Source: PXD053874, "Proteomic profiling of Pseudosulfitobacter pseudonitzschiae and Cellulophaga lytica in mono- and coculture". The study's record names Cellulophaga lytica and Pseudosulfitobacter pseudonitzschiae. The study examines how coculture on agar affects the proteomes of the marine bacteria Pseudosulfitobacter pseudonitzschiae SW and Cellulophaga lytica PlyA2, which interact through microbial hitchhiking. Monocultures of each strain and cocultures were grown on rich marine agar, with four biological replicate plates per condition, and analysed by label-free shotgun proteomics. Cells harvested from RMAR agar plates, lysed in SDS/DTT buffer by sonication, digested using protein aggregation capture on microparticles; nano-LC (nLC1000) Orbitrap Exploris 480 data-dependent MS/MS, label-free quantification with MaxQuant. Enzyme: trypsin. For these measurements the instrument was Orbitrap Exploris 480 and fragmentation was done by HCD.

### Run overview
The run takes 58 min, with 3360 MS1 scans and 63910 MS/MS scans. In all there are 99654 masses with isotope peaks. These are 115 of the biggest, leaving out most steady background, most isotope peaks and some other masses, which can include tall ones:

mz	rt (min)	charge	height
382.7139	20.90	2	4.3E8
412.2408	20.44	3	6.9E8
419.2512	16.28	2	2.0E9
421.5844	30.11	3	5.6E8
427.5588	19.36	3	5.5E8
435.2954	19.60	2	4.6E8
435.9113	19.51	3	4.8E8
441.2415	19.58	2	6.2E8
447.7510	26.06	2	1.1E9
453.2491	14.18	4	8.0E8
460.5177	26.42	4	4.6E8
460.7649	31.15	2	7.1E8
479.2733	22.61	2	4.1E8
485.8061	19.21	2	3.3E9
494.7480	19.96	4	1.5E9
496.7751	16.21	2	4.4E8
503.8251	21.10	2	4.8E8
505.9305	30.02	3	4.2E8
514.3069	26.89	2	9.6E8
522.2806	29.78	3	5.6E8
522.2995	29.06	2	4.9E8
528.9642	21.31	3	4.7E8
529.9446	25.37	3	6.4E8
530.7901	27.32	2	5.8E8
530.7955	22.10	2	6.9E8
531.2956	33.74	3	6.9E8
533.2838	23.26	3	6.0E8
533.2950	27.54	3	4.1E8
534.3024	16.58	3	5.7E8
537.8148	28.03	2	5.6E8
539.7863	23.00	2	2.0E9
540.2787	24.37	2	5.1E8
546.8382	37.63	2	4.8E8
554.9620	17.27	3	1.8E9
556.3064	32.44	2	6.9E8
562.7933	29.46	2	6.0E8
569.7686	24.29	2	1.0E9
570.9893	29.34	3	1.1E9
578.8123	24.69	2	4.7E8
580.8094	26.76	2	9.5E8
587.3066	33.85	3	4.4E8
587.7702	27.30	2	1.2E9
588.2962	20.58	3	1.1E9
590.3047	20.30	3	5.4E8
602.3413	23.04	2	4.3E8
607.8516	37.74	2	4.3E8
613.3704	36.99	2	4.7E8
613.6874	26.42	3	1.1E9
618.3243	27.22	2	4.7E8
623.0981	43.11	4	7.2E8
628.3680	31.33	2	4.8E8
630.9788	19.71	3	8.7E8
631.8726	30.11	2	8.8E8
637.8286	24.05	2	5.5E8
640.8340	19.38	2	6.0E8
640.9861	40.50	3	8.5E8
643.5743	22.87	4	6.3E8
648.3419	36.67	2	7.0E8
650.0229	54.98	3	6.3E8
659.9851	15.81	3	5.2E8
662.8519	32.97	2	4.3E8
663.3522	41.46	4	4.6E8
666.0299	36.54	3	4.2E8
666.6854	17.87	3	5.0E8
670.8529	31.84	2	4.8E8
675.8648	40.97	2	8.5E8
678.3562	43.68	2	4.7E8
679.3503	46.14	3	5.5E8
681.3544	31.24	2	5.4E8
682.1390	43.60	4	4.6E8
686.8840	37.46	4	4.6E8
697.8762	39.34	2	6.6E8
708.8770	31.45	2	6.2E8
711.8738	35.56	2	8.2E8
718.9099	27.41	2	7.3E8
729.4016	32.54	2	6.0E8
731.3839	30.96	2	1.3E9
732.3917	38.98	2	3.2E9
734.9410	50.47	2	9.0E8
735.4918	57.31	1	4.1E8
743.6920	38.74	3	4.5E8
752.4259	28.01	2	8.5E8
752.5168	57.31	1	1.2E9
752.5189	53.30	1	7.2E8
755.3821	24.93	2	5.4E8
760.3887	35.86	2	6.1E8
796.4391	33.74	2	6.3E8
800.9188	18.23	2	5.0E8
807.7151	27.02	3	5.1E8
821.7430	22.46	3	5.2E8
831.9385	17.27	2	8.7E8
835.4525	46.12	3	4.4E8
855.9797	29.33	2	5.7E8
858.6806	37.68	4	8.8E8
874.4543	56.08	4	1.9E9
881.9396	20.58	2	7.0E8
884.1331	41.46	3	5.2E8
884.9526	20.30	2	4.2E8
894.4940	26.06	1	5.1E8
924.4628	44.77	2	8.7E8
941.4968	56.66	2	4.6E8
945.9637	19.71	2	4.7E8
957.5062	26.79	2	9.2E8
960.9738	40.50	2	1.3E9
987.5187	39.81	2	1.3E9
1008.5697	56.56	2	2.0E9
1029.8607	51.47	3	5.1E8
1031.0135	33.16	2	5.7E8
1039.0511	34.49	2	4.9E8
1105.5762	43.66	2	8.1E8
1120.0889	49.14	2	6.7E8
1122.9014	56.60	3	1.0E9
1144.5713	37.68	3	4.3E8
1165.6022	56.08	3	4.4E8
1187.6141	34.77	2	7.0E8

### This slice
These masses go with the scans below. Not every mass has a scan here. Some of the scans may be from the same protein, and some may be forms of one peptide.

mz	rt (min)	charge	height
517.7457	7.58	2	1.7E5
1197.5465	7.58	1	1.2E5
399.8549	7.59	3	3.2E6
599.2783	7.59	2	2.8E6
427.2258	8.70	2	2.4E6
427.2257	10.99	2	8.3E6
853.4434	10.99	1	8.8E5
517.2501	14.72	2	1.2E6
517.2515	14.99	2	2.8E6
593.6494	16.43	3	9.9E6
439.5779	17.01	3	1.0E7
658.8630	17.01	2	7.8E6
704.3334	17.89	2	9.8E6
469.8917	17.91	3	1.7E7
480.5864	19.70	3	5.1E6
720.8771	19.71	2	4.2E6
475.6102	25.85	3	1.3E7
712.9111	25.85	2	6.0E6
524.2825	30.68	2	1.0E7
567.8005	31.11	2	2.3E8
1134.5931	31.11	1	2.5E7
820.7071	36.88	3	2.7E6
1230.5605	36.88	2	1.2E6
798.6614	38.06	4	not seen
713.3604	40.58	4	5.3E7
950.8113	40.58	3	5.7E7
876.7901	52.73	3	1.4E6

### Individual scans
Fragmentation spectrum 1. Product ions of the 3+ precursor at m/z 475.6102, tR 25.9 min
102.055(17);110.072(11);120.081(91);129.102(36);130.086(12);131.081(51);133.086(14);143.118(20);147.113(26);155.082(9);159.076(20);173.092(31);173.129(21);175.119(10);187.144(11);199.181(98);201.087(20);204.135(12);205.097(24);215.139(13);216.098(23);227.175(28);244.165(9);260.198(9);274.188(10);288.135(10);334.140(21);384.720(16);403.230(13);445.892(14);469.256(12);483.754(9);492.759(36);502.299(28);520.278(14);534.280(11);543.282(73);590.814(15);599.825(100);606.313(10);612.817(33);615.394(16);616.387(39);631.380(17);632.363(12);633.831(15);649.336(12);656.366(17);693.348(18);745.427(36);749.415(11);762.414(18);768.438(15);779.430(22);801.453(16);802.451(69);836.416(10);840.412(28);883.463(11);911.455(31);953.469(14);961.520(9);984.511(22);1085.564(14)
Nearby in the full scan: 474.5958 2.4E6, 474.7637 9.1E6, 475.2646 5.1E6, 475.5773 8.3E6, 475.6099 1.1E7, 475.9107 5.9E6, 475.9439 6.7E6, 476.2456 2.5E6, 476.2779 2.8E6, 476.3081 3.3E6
Candidate sequences:
* LIITTDHGTINVK (0.99)
From: Response regulator receiver protein (Celly_2971, F0RCQ6)
Ion assignments:
- y1 +K, 147.113
- y6, 631.380
- y7 +H, 768.438
- y7²⁺, 384.720
- y8 +D, 883.463
- y9 +T, 984.511
- y9²⁺, 492.759
- y10 +T, 1085.564
- y10²⁺, 543.282
- y11²⁺ +I, 599.825
- y12²⁺ +I, 656.366
- b2 +LI, 227.175
- y1-H2O, 129.102
- y1-NH3, 130.086
- y9-H2O²⁺, 483.754
- y10-H2O²⁺, 534.280
- y11-H2O²⁺, 590.814
- a2, 199.181
- imm H, 110.072
Probable second peptide in the scan: SAGTFAQLMAKDGK, 3+, precursor 475.58. Ions: b2 159.076, y2 204.135, b3 216.098, y6 649.336, y7 762.414, y9 961.520

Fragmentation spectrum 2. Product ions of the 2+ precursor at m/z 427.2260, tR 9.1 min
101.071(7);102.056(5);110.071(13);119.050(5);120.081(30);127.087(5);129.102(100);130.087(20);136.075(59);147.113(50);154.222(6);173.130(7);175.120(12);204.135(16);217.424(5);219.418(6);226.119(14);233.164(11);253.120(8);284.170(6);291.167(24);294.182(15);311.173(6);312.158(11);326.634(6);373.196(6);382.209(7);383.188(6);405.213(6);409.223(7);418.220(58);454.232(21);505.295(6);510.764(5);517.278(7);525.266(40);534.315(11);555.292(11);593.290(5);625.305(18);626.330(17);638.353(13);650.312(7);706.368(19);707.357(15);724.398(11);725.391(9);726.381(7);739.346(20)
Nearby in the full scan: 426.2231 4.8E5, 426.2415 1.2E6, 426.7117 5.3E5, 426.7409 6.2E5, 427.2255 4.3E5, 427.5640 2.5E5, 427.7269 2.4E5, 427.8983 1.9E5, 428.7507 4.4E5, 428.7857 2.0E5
Candidate sequences:
* QSIAYSGK (0.99)
From: 1-deoxy-D-xylulose-5-phosphate synthase (Celly_0399, F0RIA8)
Ion assignments:
- y1 +K, 147.113
- y2 +G, 204.135
- y3 +S, 291.167
- y4 +Y, 454.232
- y5 +A, 525.266
- y6 +I, 638.353
- y7 +S, 725.391
- b6, 650.312
- y1-H2O, 129.102
- y1-NH3, 130.087
- b3-H2O, 311.173
- b3-NH3, 312.158
- b4-H2O, 382.209
- a1, 101.071
- prec-H2O²⁺, 418.220
- imm Y, 136.075

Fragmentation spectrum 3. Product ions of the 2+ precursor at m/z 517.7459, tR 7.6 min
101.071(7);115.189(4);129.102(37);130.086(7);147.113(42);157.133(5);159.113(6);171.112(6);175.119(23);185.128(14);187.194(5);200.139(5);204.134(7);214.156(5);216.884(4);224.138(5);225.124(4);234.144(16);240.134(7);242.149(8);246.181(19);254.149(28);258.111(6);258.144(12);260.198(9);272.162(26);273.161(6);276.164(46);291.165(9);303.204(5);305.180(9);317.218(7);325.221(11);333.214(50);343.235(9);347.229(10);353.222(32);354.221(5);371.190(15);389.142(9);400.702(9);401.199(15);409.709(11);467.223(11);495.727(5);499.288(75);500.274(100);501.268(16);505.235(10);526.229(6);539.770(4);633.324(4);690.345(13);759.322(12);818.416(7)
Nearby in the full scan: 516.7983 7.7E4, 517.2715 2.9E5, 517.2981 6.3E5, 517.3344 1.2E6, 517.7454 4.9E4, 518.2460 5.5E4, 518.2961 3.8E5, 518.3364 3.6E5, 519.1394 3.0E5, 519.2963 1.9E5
Candidate sequences:
* TDQGKNDTR (0.99)
From: 1-deoxy-D-xylulose-5-phosphate synthase (Celly_0399, F0RIA8)
Ion assignments:
- y1 +R, 175.119
- y2 +T, 276.164
- y4 +ND, 505.235
- y5 +K, 633.324
- y6 +G, 690.345
- y7 +Q, 818.416
- y7²⁺, 409.709
- y8²⁺ +D, 467.223
- b7, 759.322
- y7-H2O²⁺, 400.702
- y7-NH3²⁺, 401.199
- imm Q, 101.071

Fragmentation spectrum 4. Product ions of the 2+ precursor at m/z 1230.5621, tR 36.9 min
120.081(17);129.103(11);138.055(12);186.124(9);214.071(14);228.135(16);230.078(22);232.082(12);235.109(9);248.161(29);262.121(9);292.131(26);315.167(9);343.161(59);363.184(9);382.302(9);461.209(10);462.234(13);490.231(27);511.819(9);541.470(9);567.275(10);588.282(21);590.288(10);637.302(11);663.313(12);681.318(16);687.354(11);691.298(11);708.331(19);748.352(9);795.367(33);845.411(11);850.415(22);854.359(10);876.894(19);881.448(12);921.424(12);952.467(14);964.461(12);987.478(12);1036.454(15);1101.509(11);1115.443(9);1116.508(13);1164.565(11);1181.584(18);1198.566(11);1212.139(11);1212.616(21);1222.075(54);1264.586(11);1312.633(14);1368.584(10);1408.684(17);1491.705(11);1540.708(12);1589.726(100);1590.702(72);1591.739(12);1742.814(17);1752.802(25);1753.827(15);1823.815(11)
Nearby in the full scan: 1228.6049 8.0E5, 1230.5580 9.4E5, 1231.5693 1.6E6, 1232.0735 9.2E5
Candidate sequences:
* NDLFFAYPNNYNHYVSYYR (0.99)
From: Response regulator receiver protein (Celly_2971, F0RCQ6)
Ion assignments:
- y4, 588.282
- y5 +V, 687.354
- y6 +Y, 850.415
- y7 +H, 987.478
- y8 +N, 1101.509
- y9 +Y, 1264.586
- y12 +PNN, 1589.726
- y12²⁺, 795.367
- y13 +Y, 1752.802
- y13²⁺, 876.894
- y14 +A, 1823.815
- b2 +ND, 230.078
- b3 +L, 343.161
- b4 +F, 490.231
- b5 +F, 637.302
- b6 +A, 708.331
- a3, 315.167
- a4, 462.234
- internal AY, 235.109
- imm F, 120.081

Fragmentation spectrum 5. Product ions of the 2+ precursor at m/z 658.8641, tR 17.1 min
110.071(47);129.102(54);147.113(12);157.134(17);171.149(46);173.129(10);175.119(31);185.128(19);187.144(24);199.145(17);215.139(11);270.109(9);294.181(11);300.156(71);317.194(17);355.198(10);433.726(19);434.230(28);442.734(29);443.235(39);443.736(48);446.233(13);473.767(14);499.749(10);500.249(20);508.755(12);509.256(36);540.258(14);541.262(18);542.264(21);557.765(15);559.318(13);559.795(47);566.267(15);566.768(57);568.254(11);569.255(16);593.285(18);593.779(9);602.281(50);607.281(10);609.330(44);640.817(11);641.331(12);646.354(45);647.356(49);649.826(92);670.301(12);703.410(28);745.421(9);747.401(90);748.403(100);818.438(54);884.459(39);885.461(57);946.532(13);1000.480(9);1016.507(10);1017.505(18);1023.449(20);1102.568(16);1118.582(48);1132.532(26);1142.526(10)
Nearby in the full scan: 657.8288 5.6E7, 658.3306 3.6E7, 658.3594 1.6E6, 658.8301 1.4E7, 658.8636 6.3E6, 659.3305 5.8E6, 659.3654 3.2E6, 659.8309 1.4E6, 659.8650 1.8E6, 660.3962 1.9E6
Candidate sequences:
* VVGDKDTSLNLR (0.99)
From: Response regulator receiver protein (Celly_2971, F0RCQ6)
Ion assignments:
- y1 +R, 175.119
- y6, 703.410
- y7 +D, 818.438
- y8 +K, 946.532
- y8²⁺, 473.767
- y10 +GD, 1118.582
- y10²⁺, 559.795
- y11²⁺ +V, 609.330
- b2 +VV, 199.145
- a2, 171.149
Probable second peptide in the scan: LADMHTSIEAAR, 2+, precursor 657.83. Ions: b2 185.128, b3 300.156, y3 317.194, y4 446.233, y5 559.318, b5 568.254, y6 646.354, y7 747.401, y8 884.459

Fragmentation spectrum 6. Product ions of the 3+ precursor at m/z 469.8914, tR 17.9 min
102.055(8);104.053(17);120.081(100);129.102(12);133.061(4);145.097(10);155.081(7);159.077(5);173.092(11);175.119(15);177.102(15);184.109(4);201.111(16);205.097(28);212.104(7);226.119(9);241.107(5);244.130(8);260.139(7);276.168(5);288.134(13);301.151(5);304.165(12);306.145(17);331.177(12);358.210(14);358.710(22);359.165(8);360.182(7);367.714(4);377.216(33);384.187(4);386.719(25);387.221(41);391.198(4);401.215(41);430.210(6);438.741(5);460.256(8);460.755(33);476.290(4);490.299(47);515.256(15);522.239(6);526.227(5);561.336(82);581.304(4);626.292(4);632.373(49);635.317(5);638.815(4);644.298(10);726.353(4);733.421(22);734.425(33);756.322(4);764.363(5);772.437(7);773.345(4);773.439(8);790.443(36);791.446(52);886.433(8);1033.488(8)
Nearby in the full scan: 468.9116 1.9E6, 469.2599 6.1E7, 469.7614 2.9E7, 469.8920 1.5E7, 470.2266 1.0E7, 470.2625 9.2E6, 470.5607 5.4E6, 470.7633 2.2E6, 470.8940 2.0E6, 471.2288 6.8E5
Candidate sequences:
* MDKFIEENPER (0.99)
From: 1-deoxy-D-xylulose-5-phosphate synthase (Celly_0399, F0RIA8)
Ion assignments:
- y1 +R, 175.119
- y2 +E, 304.165
- y3 +P, 401.215
- y3²⁺, 201.111
- y4 +N, 515.256
- y5 +E, 644.298
- y6 +E, 773.345
- y7 +I, 886.433
- y8 +F, 1033.488
- y9²⁺ +K, 581.304
- y10²⁺ +D, 638.815
- b4, 522.239
- b5 +I, 635.317
- b6 +E, 764.363
- y3-NH3, 384.187
- y5-H2O, 626.292
- y6-NH3, 756.322
- internal DKF, 391.198
- imm E, 102.055
- imm M, 104.053
- imm F, 120.081
Probable second peptide in the scan: FGTAAITTR, 2+, precursor 469.26. Ions: b2 205.097, y2 276.168, b3 306.145, y3 377.216, y4 490.299, y5 561.336, y6 632.373, y7 733.421, y8 790.443

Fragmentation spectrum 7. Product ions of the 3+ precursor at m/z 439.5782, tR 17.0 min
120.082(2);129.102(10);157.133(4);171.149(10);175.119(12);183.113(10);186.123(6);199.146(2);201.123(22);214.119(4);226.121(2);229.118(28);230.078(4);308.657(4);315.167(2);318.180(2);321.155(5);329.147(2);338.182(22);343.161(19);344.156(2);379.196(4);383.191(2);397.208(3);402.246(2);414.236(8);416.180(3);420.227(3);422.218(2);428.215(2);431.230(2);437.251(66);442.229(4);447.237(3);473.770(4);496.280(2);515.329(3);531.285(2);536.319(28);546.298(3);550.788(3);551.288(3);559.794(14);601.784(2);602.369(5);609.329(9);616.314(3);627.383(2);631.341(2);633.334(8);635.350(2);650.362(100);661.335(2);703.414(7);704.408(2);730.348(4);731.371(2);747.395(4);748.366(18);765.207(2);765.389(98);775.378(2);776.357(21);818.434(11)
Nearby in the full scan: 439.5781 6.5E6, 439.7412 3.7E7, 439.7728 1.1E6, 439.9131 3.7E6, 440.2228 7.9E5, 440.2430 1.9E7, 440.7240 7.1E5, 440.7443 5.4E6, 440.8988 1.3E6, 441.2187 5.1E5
Same neutral mass as scan 5, in a different charge state and at about the same time. Shared peaks include that scan's b2, y1, y6, y7, y8²⁺, y10²⁺ and y11²⁺.
Candidate sequences:
* VVGDKDTSLNLR (0.90)
From: Response regulator receiver protein (Celly_2971, F0RCQ6)
Ion assignments:
- y1 +R, 175.119
- y3 +NL, 402.246
- y4 +L, 515.329
- y5 +S, 602.369
- y6 +T, 703.414
- y7 +D, 818.434
- y8²⁺ +K, 473.770
- y9²⁺ +D, 531.285
- y10²⁺ +G, 559.794
- y11²⁺ +V, 609.329
- b2 +VV, 199.146
- y10-H2O²⁺, 550.788
- y10-NH3²⁺, 551.288
- a2, 171.149
Probable second peptide in the scan: LDNVVYR, 2+, precursor 439.74. Ions: b2 229.118, y2 338.182, b3 343.161, y3 437.251, b4 442.229, y4 536.319, y5 650.362, y6 765.389

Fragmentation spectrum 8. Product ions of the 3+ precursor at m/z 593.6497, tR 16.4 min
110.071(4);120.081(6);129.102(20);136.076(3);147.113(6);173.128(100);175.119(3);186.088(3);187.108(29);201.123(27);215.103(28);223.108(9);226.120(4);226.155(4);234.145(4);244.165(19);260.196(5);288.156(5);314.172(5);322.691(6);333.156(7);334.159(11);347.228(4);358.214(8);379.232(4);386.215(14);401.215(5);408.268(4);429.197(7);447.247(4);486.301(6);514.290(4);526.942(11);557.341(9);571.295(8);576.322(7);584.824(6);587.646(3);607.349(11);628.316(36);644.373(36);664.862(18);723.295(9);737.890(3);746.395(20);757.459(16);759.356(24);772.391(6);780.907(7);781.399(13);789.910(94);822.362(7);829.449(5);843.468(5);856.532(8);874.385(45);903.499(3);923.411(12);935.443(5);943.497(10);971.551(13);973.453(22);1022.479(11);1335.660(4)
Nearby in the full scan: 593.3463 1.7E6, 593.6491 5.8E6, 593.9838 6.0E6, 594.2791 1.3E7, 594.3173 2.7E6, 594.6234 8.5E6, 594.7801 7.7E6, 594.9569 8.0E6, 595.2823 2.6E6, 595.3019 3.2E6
Candidate sequences:
* SLSYDNKDVLSAKNPK (0.99)
From: Response regulator receiver protein (Celly_2971, F0RCQ6)
Ion assignments:
- y1 +K, 147.113
- y2 +P, 244.165
- y4 +KN, 486.301
- y5 +A, 557.341
- y6 +S, 644.373
- y6²⁺, 322.691
- y7 +L, 757.459
- y7²⁺, 379.232
- y8 +V, 856.532
- y9 +D, 971.551
- y11²⁺ +NK, 607.349
- y12²⁺ +D, 664.862
- y13²⁺ +Y, 746.395
- y14²⁺ +S, 789.910
- y14³⁺, 526.942
- b2 +SL, 201.123
- b3 +S, 288.156
- b8, 923.411
- b9 +V, 1022.479
- y1-H2O, 129.102
- y2-H2O, 226.155
- y14-H2O²⁺, 780.907
- y14-NH3²⁺, 781.399
- a2, 173.128
- prec-H2O³⁺, 587.646
- internal SAKN, 401.215
- imm Y, 136.076
Probable second peptide in the scan: DVVDMGGQPNR, 2+, precursor 594.28. Ions: y1 175.119, b2 215.103, b3 314.172, y3 386.215, b4 429.197, y5 571.295, y6 628.316, y7 759.356, y8 874.385, y9 973.453

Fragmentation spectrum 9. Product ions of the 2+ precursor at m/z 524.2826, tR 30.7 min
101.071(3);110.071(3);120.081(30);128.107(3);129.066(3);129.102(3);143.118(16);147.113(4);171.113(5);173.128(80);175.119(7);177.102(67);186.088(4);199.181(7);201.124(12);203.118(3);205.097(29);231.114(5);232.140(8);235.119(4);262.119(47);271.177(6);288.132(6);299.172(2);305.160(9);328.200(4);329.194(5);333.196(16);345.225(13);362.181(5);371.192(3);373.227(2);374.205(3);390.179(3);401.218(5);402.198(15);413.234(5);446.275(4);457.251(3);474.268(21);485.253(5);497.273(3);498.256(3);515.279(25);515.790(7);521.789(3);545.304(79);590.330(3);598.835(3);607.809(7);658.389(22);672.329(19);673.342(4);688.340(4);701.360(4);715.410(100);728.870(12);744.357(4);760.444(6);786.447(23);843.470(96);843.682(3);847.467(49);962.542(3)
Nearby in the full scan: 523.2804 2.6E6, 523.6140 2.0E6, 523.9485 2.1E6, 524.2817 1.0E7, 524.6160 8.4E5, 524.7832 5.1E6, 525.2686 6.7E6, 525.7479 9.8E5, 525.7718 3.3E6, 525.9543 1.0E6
Candidate sequences:
* GFGAGLAELGR (0.99)
From: 1-deoxy-D-xylulose-5-phosphate synthase (Celly_0399, F0RIA8)
Ion assignments:
- y1 +R, 175.119
- y2 +G, 232.140
- y3 +L, 345.225
- y4 +E, 474.268
- y5 +A, 545.304
- y6 +L, 658.389
- y7 +G, 715.410
- y8 +A, 786.447
- y9 +G, 843.470
- b2 +GF, 205.097
- b3 +G, 262.119
- b5 +AG, 390.179
- y3-NH3, 328.200
- y9-H2O²⁺, 413.234
- b6-H2O, 485.253
- a2, 177.102
- a5, 362.181
- prec-H2O²⁺, 515.279
- internal GA-CO, 101.071
- internal GA, 129.066
- internal GL-CO, 143.118
- internal GL, 171.113
- internal GAG, 186.088
- internal GAGL, 299.172
- internal GLAE, 371.192
- imm F, 120.081

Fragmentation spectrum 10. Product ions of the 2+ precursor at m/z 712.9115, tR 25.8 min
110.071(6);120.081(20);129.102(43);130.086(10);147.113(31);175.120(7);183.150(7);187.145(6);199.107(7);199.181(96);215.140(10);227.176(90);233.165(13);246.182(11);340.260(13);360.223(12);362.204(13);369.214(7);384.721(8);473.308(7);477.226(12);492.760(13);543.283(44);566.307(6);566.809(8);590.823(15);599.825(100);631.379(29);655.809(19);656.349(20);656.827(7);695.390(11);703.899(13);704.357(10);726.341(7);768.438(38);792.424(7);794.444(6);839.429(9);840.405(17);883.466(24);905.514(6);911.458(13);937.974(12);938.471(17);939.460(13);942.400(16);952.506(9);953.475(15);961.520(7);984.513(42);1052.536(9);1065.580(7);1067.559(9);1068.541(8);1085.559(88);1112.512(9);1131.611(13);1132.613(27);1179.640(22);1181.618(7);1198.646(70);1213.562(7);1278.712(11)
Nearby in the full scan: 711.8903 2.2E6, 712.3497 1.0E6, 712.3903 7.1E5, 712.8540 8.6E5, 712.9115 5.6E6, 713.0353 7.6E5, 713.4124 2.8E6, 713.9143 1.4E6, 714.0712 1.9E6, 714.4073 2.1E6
The same neutral mass as scan 1, in a different charge state and at about the same time. The peaks in common include that scan's y7, y7²⁺, y8, y9, y9²⁺, y10, y10²⁺ and y11²⁺.
Candidate sequences:
* LIITTDHGTINVK (0.99)
From: Response regulator receiver protein (Celly_2971, F0RCQ6)
Ion assignments:
- y1 +K, 147.113
- y2 +V, 246.182
- y3 +N, 360.223
- y4 +I, 473.308
- y6 +GT, 631.379
- y7 +H, 768.438
- y7²⁺, 384.721
- y8 +D, 883.466
- y9 +T, 984.513
- y9²⁺, 492.760
- y10 +T, 1085.559
- y10²⁺, 543.283
- y11 +I, 1198.646
- y11²⁺, 599.825
- b2 +LI, 227.176
- b3 +I, 340.260
- b7, 794.444
- b9 +GT, 952.506
- b11 +IN, 1179.640
- b12 +V, 1278.712
- y1-H2O, 129.102
- y1-NH3, 130.086
- y10-H2O, 1067.559
- y10-NH3, 1068.541
- y11-NH3, 1181.618
- y11-H2O²⁺, 590.823
- a2, 199.181
- prec-H2O²⁺, 703.899
- internal IT-CO, 187.145
- internal IT, 215.140
- imm H, 110.071

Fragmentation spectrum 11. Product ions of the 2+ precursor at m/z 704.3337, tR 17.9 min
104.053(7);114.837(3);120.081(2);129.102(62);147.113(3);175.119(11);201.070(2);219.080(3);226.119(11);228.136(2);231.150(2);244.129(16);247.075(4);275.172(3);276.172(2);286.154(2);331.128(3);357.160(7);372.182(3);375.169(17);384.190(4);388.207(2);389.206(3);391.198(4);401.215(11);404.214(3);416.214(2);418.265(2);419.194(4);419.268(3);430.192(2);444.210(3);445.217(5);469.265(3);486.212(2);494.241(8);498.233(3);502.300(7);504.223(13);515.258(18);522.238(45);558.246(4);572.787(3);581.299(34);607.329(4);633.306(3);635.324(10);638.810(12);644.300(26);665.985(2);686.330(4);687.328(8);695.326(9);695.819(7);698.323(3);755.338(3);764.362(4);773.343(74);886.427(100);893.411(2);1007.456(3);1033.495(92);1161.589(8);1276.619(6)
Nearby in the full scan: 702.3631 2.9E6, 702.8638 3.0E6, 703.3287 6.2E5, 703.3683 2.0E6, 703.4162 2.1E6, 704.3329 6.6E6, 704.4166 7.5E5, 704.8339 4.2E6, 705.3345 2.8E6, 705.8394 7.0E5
Same neutral mass as scan 6, at another charge and at about the same time. The peaks in common include scan 6's y3, y4, y5, y6, y7, y8, y9²⁺ and y10²⁺.
Candidate sequences:
* MDKFIEENPER (0.99)
From: 1-deoxy-D-xylulose-5-phosphate synthase (Celly_0399, F0RIA8)
Ion assignments:
- y1 +R, 175.119
- y3 +PE, 401.215
- y4 +N, 515.258
- y5 +E, 644.300
- y6 +E, 773.343
- y7 +I, 886.427
- y8 +F, 1033.495
- y9 +K, 1161.589
- y9²⁺, 581.299
- y10 +D, 1276.619
- y10²⁺, 638.810
- b2 +MD, 247.075
- b3 +K, 375.169
- b4 +F, 522.238
- b5 +I, 635.324
- b6 +E, 764.362
- b7 +E, 893.411
- b8 +N, 1007.456
- y2-H2O, 286.154
- y3-NH3, 384.190
- y4-NH3, 498.233
- y6-H2O, 755.338
- y9-NH3²⁺, 572.787
- b3-H2O, 357.160
- a2, 219.080
- a4, 494.241
- a5, 607.329
- prec-H2O²⁺, 695.326
- prec-NH3²⁺, 695.819
- internal DK, 244.129
- internal KF, 276.172
- internal DKF, 391.198
- imm M, 104.053
- imm F, 120.081

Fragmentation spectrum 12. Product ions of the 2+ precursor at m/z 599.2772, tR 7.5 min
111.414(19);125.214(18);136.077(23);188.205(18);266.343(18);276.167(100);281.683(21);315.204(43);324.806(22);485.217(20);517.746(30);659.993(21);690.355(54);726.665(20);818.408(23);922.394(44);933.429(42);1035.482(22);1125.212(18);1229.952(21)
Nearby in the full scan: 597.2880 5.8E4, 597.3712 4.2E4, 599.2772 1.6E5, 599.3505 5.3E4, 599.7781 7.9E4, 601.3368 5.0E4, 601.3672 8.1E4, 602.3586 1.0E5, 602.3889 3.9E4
Against scan 3, the neutral mass is about 163.06 Da heavier. The two peak together, so the shorter may have broken off the longer in the ion source. Shared peaks include scan 3's y2, y6 and y7. Moved by the same mass: scan 3's b7 to 922.394 (b8 here).
Candidate sequences:
* YTDQGKNDTR (0.90)
From: 1-deoxy-D-xylulose-5-phosphate synthase (Celly_0399, F0RIA8)
Ion assignments:
- y2 +TR, 276.167
- y6, 690.355
- y7 +Q, 818.408
- y8 +D, 933.429
- y9²⁺ +T, 517.746
- b8, 922.394
- imm Y, 136.077

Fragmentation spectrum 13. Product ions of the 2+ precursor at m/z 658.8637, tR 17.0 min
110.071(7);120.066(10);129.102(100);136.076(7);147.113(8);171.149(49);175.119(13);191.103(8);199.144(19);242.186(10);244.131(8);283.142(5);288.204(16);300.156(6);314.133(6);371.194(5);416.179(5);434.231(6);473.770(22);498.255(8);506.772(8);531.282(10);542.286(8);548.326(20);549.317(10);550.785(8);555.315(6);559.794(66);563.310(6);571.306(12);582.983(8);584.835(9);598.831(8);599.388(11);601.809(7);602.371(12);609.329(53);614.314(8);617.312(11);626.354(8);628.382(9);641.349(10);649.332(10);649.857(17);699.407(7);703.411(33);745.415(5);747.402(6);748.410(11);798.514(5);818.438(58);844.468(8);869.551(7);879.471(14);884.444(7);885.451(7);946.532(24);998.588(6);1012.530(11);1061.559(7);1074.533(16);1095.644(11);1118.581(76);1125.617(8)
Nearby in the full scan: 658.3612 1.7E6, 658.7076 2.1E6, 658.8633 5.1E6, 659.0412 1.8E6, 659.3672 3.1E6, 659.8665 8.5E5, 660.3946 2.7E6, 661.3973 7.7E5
Same neutral mass as scan 7, in a different charge state and at about the same time. The peaks in common include that scan's b2, y1, y6, y7, y8²⁺, y9²⁺, y10²⁺ and y11²⁺.
Candidate sequences:
* VVGDKDTSLNLR (0.99)
From: Response regulator receiver protein (Celly_2971, F0RCQ6)
Ion assignments:
- y1 +R, 175.119
- y2 +L, 288.204
- y6, 703.411
- y7 +D, 818.438
- y8 +K, 946.532
- y8²⁺, 473.770
- y9 +D, 1061.559
- y9²⁺, 531.282
- y10 +G, 1118.581
- y10²⁺, 559.794
- y11²⁺ +V, 609.329
- b2 +VV, 199.144
- b4 +GD, 371.194
- b6 +KD, 614.314
- y10-H2O²⁺, 550.785
- a2, 171.149
- prec-H2O²⁺, 649.857
- internal DK, 244.131
- internal GDKD, 416.179

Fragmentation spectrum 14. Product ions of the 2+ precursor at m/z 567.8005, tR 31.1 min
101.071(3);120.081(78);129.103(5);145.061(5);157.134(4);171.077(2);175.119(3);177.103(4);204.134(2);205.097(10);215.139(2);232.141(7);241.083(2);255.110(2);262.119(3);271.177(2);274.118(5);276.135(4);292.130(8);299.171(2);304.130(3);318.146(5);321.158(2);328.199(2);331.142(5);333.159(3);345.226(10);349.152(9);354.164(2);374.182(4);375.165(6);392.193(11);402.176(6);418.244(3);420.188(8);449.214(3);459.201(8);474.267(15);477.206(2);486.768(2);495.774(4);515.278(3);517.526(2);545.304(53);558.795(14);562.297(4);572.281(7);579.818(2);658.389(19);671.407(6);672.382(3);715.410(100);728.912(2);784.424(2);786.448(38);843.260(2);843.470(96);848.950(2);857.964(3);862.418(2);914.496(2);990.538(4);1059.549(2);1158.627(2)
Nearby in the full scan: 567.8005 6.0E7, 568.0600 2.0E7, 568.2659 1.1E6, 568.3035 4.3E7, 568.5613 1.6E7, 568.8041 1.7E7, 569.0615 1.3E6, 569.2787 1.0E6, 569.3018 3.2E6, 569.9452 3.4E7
Compared with scan 9, this peptide measures about 87.04 Da heavier. Shared peaks include scan 9's y2, y3, y4, y5, y6, y7, y8 and y9. Shifted by that mass: that scan's b2 to 292.130 (b3 here), b3 to 349.152 (b4 here), b5 to 477.206 (b6 here).
Candidate sequences:
* SGFGAGLAELGR (0.99)
From: 1-deoxy-D-xylulose-5-phosphate synthase (Celly_0399, F0RIA8)
Ion assignments:
- y1 +R, 175.119
- y2 +G, 232.141
- y3 +L, 345.226
- y4 +E, 474.267
- y5 +A, 545.304
- y6 +L, 658.389
- y7 +G, 715.410
- y8 +A, 786.448
- y9 +G, 843.470
- y10 +F, 990.538
- y10²⁺, 495.774
- b2 +SG, 145.061
- b3 +F, 292.130
- b4 +G, 349.152
- b5 +A, 420.188
- b6 +G, 477.206
- y3-NH3, 328.199
- y10-H2O²⁺, 486.768
- y11-H2O²⁺, 515.278
- b3-H2O, 274.118
- b4-H2O, 331.142
- b5-H2O, 402.176
- b6-H2O, 459.201
- b7-H2O, 572.281
- a4, 321.158
- a5, 392.193
- a6, 449.214
- prec-H2O²⁺, 558.795
- internal GF-CO, 177.103
- internal GF, 205.097
- internal GFG, 262.119
- internal FGA, 276.135
- internal GAGL, 299.171
- internal GFGA, 333.159
- imm F, 120.081

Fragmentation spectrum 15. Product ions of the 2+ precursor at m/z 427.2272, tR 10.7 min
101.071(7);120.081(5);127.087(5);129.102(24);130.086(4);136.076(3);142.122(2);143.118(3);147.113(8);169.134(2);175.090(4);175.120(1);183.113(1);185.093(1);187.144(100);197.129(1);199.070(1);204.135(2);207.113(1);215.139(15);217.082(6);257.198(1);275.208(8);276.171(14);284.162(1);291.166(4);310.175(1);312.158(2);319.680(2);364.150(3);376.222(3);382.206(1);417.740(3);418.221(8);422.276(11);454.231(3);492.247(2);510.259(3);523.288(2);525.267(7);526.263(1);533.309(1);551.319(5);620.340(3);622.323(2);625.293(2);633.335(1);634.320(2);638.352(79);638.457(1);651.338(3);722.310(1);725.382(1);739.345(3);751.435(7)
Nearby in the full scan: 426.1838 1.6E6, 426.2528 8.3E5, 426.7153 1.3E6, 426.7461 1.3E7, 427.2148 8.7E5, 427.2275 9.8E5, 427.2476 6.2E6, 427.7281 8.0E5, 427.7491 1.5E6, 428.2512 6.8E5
The same precursor as scan 2, but 2 min later. The peaks in common include that scan's y1, y2, y3, y4, y5, y6 and y7.
Candidate sequences:
* QSIAYSGK (0.99)
From: 1-deoxy-D-xylulose-5-phosphate synthase (Celly_0399, F0RIA8)
Ion assignments:
- y1 +K, 147.113
- y2 +G, 204.135
- y3 +S, 291.166
- y4 +Y, 454.231
- y5 +A, 525.267
- y6 +I, 638.352
- y6²⁺, 319.680
- y7 +S, 725.382
- y1-H2O, 129.102
- y1-NH3, 130.086
- y6-H2O, 620.340
- b2-NH3, 199.070
- b3-NH3, 312.158
- b4-H2O, 382.206
- a1, 101.071
- prec-H2O²⁺, 418.221
- imm Y, 136.076

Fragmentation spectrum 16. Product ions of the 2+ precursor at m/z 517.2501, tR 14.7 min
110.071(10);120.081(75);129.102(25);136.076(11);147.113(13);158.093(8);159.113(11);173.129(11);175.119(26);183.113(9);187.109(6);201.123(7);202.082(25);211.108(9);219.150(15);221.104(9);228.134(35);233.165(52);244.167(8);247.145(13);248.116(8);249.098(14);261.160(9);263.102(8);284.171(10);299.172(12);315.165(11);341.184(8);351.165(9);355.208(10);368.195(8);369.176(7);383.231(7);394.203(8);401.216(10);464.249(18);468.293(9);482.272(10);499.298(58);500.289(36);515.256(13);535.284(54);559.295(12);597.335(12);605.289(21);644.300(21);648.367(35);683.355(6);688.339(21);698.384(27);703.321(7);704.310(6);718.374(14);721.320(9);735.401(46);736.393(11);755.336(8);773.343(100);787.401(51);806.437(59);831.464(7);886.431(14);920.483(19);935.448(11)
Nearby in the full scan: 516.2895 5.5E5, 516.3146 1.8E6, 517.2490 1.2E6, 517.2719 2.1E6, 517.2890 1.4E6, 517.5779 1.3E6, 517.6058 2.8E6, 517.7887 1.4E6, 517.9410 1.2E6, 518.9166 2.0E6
Against scan 6, the neutral mass is about 374.17 Da lighter. The peaks in common include that scan's y1, y3, y4, y5, y6 and y7.
Candidate sequences:
* FIEENPER (0.99)
From: 1-deoxy-D-xylulose-5-phosphate synthase (Celly_0399, F0RIA8)
Ion assignments:
- y1 +R, 175.119
- y3 +PE, 401.216
- y4 +N, 515.256
- y5 +E, 644.300
- y6 +E, 773.343
- y7 +I, 886.431
- b2 +FI, 261.160
- y1-NH3, 158.093
- y6-H2O, 755.336
- a2, 233.165
- imm F, 120.081
Probable second peptide in the scan: LNASIATTSR, 2+, precursor 517.29. Ions: b2 228.134, b3 299.172, y4 464.249, y5 535.284, y6 648.367, y7 735.401, y8 806.437, y9 920.483

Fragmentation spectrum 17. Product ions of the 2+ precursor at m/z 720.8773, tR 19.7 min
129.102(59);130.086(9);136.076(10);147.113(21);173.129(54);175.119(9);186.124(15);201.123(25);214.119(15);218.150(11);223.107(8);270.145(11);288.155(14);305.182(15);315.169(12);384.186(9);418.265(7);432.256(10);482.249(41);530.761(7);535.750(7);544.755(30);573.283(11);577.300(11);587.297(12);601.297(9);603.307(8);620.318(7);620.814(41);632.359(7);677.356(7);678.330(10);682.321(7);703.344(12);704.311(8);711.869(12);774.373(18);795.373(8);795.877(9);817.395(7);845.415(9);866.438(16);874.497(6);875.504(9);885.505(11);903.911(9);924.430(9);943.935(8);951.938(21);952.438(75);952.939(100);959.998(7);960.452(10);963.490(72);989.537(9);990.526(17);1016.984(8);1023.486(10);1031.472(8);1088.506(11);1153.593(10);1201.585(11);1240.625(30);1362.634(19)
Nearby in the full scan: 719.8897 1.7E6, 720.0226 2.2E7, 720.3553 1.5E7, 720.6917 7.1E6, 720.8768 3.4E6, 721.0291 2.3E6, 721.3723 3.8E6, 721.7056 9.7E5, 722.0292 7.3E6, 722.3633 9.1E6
Candidate sequences:
* SLSYDNKDVLSAK as its M+1 isotope (0.95)
From: Response regulator receiver protein (Celly_2971, F0RCQ6)
Ion assignments:
- y1 +K, 147.113
- y2 +A, 218.150
- y3 +S, 305.182
- y4 +L, 418.265
- y6 +DV, 632.359
- y8 +NK, 874.497
- y11²⁺ +SYD, 620.318
- b2 +SL, 201.123
- b3 +S, 288.155
- y1-H2O, 129.102
- y1-NH3, 130.086
- b3-H2O, 270.145
- a2, 173.129
- imm Y, 136.076
- y11²⁺+i, 620.814
- y8+i, 875.504

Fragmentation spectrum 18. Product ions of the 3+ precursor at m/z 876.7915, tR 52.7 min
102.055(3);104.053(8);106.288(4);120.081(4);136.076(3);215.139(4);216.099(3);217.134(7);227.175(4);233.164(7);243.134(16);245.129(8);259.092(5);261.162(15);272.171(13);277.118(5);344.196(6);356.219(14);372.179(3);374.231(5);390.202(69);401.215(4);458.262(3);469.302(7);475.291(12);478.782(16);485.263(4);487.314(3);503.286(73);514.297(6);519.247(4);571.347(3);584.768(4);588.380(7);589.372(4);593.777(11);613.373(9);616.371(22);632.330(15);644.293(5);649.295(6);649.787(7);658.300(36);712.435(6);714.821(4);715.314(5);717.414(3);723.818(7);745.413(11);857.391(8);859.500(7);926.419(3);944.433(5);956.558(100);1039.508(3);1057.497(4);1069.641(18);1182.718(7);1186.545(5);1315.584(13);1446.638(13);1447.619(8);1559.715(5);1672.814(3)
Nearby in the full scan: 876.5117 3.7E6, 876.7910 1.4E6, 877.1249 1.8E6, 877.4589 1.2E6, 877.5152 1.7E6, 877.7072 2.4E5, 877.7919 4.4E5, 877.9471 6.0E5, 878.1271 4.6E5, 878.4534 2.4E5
Candidate sequences:
* NTYQHGGVSLEEMIIPFVVLEPR (0.99)
From: Response regulator receiver protein (Celly_2971, F0RCQ6)
Ion assignments:
- y2 +PR, 272.171
- y3 +E, 401.215
- y4 +L, 514.297
- y5 +V, 613.373
- y6 +V, 712.435
- y7 +F, 859.500
- y8 +P, 956.558
- y8²⁺, 478.782
- y9 +I, 1069.641
- y10 +I, 1182.718
- b2 +NT, 216.099
- b8, 857.391
- b9 +S, 944.433
- b10 +L, 1057.497
- b11 +E, 1186.545
- b11²⁺, 593.777
- b12 +E, 1315.584
- b12²⁺, 658.300
- b13 +M, 1446.638
- b13²⁺, 723.818
- b14 +I, 1559.715
- b15 +I, 1672.814
- b9-H2O, 926.419
- b10-H2O, 1039.508
- b11-H2O²⁺, 584.768
- b12-H2O²⁺, 649.295
- b12-NH3²⁺, 649.787
- b13-H2O²⁺, 714.821
- b13-NH3²⁺, 715.314
- internal LE-CO, 215.139
- internal PF-CO, 217.134
- internal II, 227.175
- internal LE, 243.134
- internal PF, 245.129
- internal EE, 259.092
- internal PFV, 344.196
- internal LEE, 372.179
- imm E, 102.055
- imm M, 104.053
- imm F, 120.081
- imm Y, 136.076

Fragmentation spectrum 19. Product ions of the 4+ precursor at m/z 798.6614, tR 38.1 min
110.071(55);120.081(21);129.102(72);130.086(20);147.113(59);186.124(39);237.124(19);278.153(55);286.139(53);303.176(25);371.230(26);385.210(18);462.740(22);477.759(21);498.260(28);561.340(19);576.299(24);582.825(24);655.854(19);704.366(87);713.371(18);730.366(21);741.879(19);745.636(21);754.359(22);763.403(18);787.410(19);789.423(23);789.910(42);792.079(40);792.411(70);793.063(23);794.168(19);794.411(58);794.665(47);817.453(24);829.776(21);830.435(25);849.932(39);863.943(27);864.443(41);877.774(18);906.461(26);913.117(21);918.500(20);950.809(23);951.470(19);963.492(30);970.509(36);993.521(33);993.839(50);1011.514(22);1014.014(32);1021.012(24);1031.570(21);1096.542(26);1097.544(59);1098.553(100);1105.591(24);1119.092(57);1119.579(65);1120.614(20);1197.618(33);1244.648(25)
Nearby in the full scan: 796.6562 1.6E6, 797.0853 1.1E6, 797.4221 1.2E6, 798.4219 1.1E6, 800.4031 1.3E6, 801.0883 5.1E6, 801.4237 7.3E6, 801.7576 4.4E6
Candidate sequences:
* NVKIC[+71.0371]ASHAGVTLGEDGATHQILEDIGLMK (0.90)
From: 1-deoxy-D-xylulose-5-phosphate synthase (Celly_0399, F0RIA8)
Ion assignments:
- y1 +K, 147.113
- y2 +M, 278.153
- y5 +IGL, 561.340
- y8 +LED, 918.500
- y9 +I, 1031.570
- y14²⁺, 763.403
- y18²⁺, 970.509
- y19²⁺ +T, 1021.012
- y26³⁺, 913.117
- y27³⁺ +I, 950.809
- y28³⁺ +K, 993.521
- b7, 787.410
- b8²⁺ +H, 462.740
- b9²⁺ +A, 498.260
- b11²⁺ +GV, 576.299
- b25³⁺, 877.774
- y1-H2O, 129.102
- y1-NH3, 130.086
- b7-H2O²⁺, 385.210
- b8-H2O, 906.461
- a2, 186.124
- prec-H2O⁴⁺, 794.168
- prec-NH3⁴⁺, 794.411
- internal DIG, 286.139
- internal GVTL, 371.230
- imm H, 110.071
- prec-NH3⁴⁺+i, 794.665

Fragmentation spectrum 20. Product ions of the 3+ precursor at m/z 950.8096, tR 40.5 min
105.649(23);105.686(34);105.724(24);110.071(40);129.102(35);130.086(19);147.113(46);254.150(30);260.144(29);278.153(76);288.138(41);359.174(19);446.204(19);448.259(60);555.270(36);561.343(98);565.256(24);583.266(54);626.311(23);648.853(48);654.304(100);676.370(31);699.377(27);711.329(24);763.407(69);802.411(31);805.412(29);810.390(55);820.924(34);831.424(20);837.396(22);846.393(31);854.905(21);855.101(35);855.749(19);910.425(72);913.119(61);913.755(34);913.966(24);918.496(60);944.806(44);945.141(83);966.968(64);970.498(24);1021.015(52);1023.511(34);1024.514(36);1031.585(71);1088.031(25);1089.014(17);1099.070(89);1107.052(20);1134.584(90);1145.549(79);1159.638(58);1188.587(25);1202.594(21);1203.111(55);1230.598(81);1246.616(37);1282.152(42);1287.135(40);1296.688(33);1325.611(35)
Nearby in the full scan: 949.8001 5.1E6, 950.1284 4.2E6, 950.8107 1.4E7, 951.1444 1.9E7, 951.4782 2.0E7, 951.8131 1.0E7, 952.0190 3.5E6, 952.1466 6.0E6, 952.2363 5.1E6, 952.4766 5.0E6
Relative to scan 19, the neutral mass is about 341.21 Da lighter. The peaks in common include that scan's y2, y5, y8, y9, y14²⁺, y18²⁺, y19²⁺ and y26³⁺. Moved by the same mass: scan 19's b7 to 446.204 (b4 here).
Candidate sequences:
* IC[+71.0371]ASHAGVTLGEDGATHQILEDIGLMK (0.90)
From: 1-deoxy-D-xylulose-5-phosphate synthase (Celly_0399, F0RIA8)
Ion assignments:
- y1 +K, 147.113
- y2 +M, 278.153
- y4 +GL, 448.259
- y5 +I, 561.343
- y6 +D, 676.370
- y7 +E, 805.412
- y8 +L, 918.496
- y9 +I, 1031.585
- y10 +Q, 1159.638
- y11 +H, 1296.688
- y11²⁺, 648.853
- y12²⁺ +T, 699.377
- y14²⁺ +GA, 763.407
- y15²⁺ +D, 820.924
- y18²⁺ +LGE, 970.498
- y19²⁺ +T, 1021.015
- y21²⁺ +GV, 1099.070
- y22²⁺ +A, 1134.584
- y23²⁺ +H, 1203.111
- y24²⁺ +S, 1246.616
- y24³⁺, 831.424
- y25²⁺ +A, 1282.152
- y25³⁺, 855.101
- y26³⁺ +C[+71.0371], 913.119
- b2 +IC[+71.0371], 288.138
- b3 +A, 359.174
- b4 +S, 446.204
- b5 +H, 583.266
- b6 +A, 654.304
- b7 +G, 711.329
- b8 +V, 810.390
- b10 +TL, 1024.514
- b13 +GED, 1325.611
- b17²⁺, 846.393
- b18²⁺ +Q, 910.425
- b19²⁺ +I, 966.968
- b20²⁺ +L, 1023.511
- b21²⁺ +E, 1088.031
- b22²⁺ +D, 1145.549
- b24²⁺ +IG, 1230.598
- b25²⁺ +L, 1287.135
- y1-H2O, 129.102
- y1-NH3, 130.086
- b5-H2O, 565.256
- b17-H2O²⁺, 837.396
- a2, 260.144
- a5, 555.270
- a6, 626.311
- prec-H2O³⁺, 944.806
- prec-NH3³⁺, 945.141
- imm H, 110.071

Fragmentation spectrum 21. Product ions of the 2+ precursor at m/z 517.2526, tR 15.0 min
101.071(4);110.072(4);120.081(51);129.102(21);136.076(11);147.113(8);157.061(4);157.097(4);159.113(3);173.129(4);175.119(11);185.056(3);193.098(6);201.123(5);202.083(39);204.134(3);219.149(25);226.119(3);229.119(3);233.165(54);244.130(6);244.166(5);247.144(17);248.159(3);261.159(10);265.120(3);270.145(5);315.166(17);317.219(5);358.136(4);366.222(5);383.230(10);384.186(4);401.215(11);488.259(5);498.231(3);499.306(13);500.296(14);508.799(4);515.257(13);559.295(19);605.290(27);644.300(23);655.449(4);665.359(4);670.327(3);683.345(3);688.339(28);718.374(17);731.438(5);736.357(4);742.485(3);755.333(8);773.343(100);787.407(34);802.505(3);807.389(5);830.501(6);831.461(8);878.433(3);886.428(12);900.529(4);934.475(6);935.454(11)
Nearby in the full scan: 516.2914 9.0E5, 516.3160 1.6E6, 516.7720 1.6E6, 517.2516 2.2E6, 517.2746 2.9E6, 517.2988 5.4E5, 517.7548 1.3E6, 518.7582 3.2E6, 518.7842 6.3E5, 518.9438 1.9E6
Same precursor as scan 16 and at about the same time. Shared peaks include that scan's b2, y1, y3, y4, y5, y6 and y7.
Candidate sequences:
* FIEENPER (0.99)
From: 1-deoxy-D-xylulose-5-phosphate synthase (Celly_0399, F0RIA8)
Ion assignments:
- y1 +R, 175.119
- y3 +PE, 401.215
- y4 +N, 515.257
- y5 +E, 644.300
- y6 +E, 773.343
- y7 +I, 886.428
- b2 +FI, 261.159
- y3-NH3, 384.186
- y4-NH3, 498.231
- y6-H2O, 755.333
- a2, 233.165
- imm F, 120.081

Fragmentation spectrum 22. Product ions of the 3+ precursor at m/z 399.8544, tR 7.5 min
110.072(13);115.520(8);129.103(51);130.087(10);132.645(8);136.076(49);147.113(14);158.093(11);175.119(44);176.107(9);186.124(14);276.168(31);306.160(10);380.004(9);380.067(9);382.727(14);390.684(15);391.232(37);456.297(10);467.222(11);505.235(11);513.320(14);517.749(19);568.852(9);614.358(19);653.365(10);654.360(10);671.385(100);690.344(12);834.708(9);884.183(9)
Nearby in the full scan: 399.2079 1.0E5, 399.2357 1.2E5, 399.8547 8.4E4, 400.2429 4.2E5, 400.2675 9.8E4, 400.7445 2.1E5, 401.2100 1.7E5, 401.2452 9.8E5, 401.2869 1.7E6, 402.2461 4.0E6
The same neutral mass as scan 12, at another charge and at about the same time. Shared peaks include that scan's y2, y6 and y9²⁺.
Candidate sequences:
* YTDQGKNDTR (0.90)
From: 1-deoxy-D-xylulose-5-phosphate synthase (Celly_0399, F0RIA8)
Ion assignments:
- y1 +R, 175.119
- y2 +T, 276.168
- y4 +ND, 505.235
- y6 +GK, 690.344
- y8²⁺ +DQ, 467.222
- y9²⁺ +T, 517.749
- y1-NH3, 158.093
- imm Y, 136.076

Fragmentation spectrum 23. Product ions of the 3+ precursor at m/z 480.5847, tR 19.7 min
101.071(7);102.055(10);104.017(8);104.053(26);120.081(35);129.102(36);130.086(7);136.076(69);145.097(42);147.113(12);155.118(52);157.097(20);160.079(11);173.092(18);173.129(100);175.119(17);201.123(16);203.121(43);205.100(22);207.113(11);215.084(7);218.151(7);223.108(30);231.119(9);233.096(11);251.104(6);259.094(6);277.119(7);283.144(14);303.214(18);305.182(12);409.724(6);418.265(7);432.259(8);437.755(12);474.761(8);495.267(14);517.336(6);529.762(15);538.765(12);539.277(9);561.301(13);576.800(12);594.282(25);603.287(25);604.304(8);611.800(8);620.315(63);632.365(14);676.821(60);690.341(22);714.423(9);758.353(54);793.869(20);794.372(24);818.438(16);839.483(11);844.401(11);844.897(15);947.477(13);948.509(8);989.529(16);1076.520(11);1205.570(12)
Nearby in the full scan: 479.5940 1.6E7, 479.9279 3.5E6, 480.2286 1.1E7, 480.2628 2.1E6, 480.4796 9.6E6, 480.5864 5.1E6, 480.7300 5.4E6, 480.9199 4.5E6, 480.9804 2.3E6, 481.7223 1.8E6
Relative to scan 8, this peptide measures about 339.20 Da lighter. The peaks in common include scan 8's b2 and y1. Shifted by that mass: scan 8's y5 to 218.151 (y2 here), y6 to 305.182 (y3 here), y7 to 418.265 (y4 here), y8 to 517.336 (y5 here), y9 to 632.365 (y6 here).
Candidate sequences:
* SLSYDNKDVLSAK (0.99)
From: Response regulator receiver protein (Celly_2971, F0RCQ6)
Ion assignments:
- y1 +K, 147.113
- y2 +A, 218.151
- y3 +S, 305.182
- y4 +L, 418.265
- y5 +V, 517.336
- y6 +D, 632.365
- y8²⁺ +NK, 437.755
- y9 +D, 989.529
- y9²⁺, 495.267
- y10²⁺ +Y, 576.800
- y11²⁺ +S, 620.315
- b2 +SL, 201.123
- b11²⁺, 611.800
- y1-H2O, 129.102
- y1-NH3, 130.086
- b11-NH3, 1205.570
- b11-NH3²⁺, 603.287
- a2, 173.129
- imm Y, 136.076
Probable second peptide in the scan: VMTAYFEEEKEEEKR, 4+, precursor 480.23. Ions: y1 175.119, y2 303.214, y3 432.259, y4 561.301, y5 690.341, y6 818.438, y7 947.477, y8 1076.520

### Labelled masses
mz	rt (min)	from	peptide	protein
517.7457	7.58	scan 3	TDQGKNDTR	1-deoxy-D-xylulose-5-phosphate synthase (F0RIA8)
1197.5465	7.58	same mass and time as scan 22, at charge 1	YTDQGKNDTR	1-deoxy-D-xylulose-5-phosphate synthase (F0RIA8)
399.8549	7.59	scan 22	YTDQGKNDTR	1-deoxy-D-xylulose-5-phosphate synthase (F0RIA8)
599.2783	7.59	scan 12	YTDQGKNDTR	1-deoxy-D-xylulose-5-phosphate synthase (F0RIA8)
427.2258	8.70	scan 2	QSIAYSGK	1-deoxy-D-xylulose-5-phosphate synthase (F0RIA8)
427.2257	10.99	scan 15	QSIAYSGK	1-deoxy-D-xylulose-5-phosphate synthase (F0RIA8)
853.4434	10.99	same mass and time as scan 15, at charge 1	QSIAYSGK	1-deoxy-D-xylulose-5-phosphate synthase (F0RIA8)
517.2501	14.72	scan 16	FIEENPER	1-deoxy-D-xylulose-5-phosphate synthase (F0RIA8)
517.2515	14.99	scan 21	FIEENPER	1-deoxy-D-xylulose-5-phosphate synthase (F0RIA8)
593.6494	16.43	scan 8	SLSYDNKDVLSAKNPK	Response regulator receiver protein (F0RCQ6)
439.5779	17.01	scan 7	VVGDKDTSLNLR	Response regulator receiver protein (F0RCQ6)
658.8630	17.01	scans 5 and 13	VVGDKDTSLNLR	Response regulator receiver protein (F0RCQ6)
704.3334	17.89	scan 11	MDKFIEENPER	1-deoxy-D-xylulose-5-phosphate synthase (F0RIA8)
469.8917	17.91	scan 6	MDKFIEENPER	1-deoxy-D-xylulose-5-phosphate synthase (F0RIA8)
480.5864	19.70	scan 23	SLSYDNKDVLSAK	Response regulator receiver protein (F0RCQ6)
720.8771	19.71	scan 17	SLSYDNKDVLSAK as its M+1 isotope	Response regulator receiver protein (F0RCQ6)
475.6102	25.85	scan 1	LIITTDHGTINVK	Response regulator receiver protein (F0RCQ6)
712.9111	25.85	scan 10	LIITTDHGTINVK	Response regulator receiver protein (F0RCQ6)
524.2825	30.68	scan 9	GFGAGLAELGR	1-deoxy-D-xylulose-5-phosphate synthase (F0RIA8)
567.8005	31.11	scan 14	SGFGAGLAELGR	1-deoxy-D-xylulose-5-phosphate synthase (F0RIA8)
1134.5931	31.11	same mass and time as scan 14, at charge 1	SGFGAGLAELGR	1-deoxy-D-xylulose-5-phosphate synthase (F0RIA8)
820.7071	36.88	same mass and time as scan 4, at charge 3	NDLFFAYPNNYNHYVSYYR	Response regulator receiver protein (F0RCQ6)
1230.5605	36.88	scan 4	NDLFFAYPNNYNHYVSYYR	Response regulator receiver protein (F0RCQ6)
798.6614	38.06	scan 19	NVKIC[+71.0371]ASHAGVTLGEDGATHQILEDIGLMK	1-deoxy-D-xylulose-5-phosphate synthase (F0RIA8)
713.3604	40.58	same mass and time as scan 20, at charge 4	IC[+71.0371]ASHAGVTLGEDGATHQILEDIGLMK	1-deoxy-D-xylulose-5-phosphate synthase (F0RIA8)
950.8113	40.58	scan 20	IC[+71.0371]ASHAGVTLGEDGATHQILEDIGLMK	1-deoxy-D-xylulose-5-phosphate synthase (F0RIA8)
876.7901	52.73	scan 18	NTYQHGGVSLEEMIIPFVVLEPR	Response regulator receiver protein (F0RCQ6)

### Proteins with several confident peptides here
- Scans 1, 4, 5, 7, 8, 10, 13, 17, 18 and 23: 6 peptides of Response regulator receiver protein (Celly_2971, F0RCQ6). These scans cover residues 406-418, 423-434, 440-455 and 473-514 of its 514 residues.
- Scans 2, 3, 6, 9, 11, 12, 14, 15, 16, 19, 20, 21 and 22: 9 peptides of 1-deoxy-D-xylulose-5-phosphate synthase (Celly_0399, F0RIA8). These scans cover residues 4-25, 43-53 and 97-134 of its 317 residues.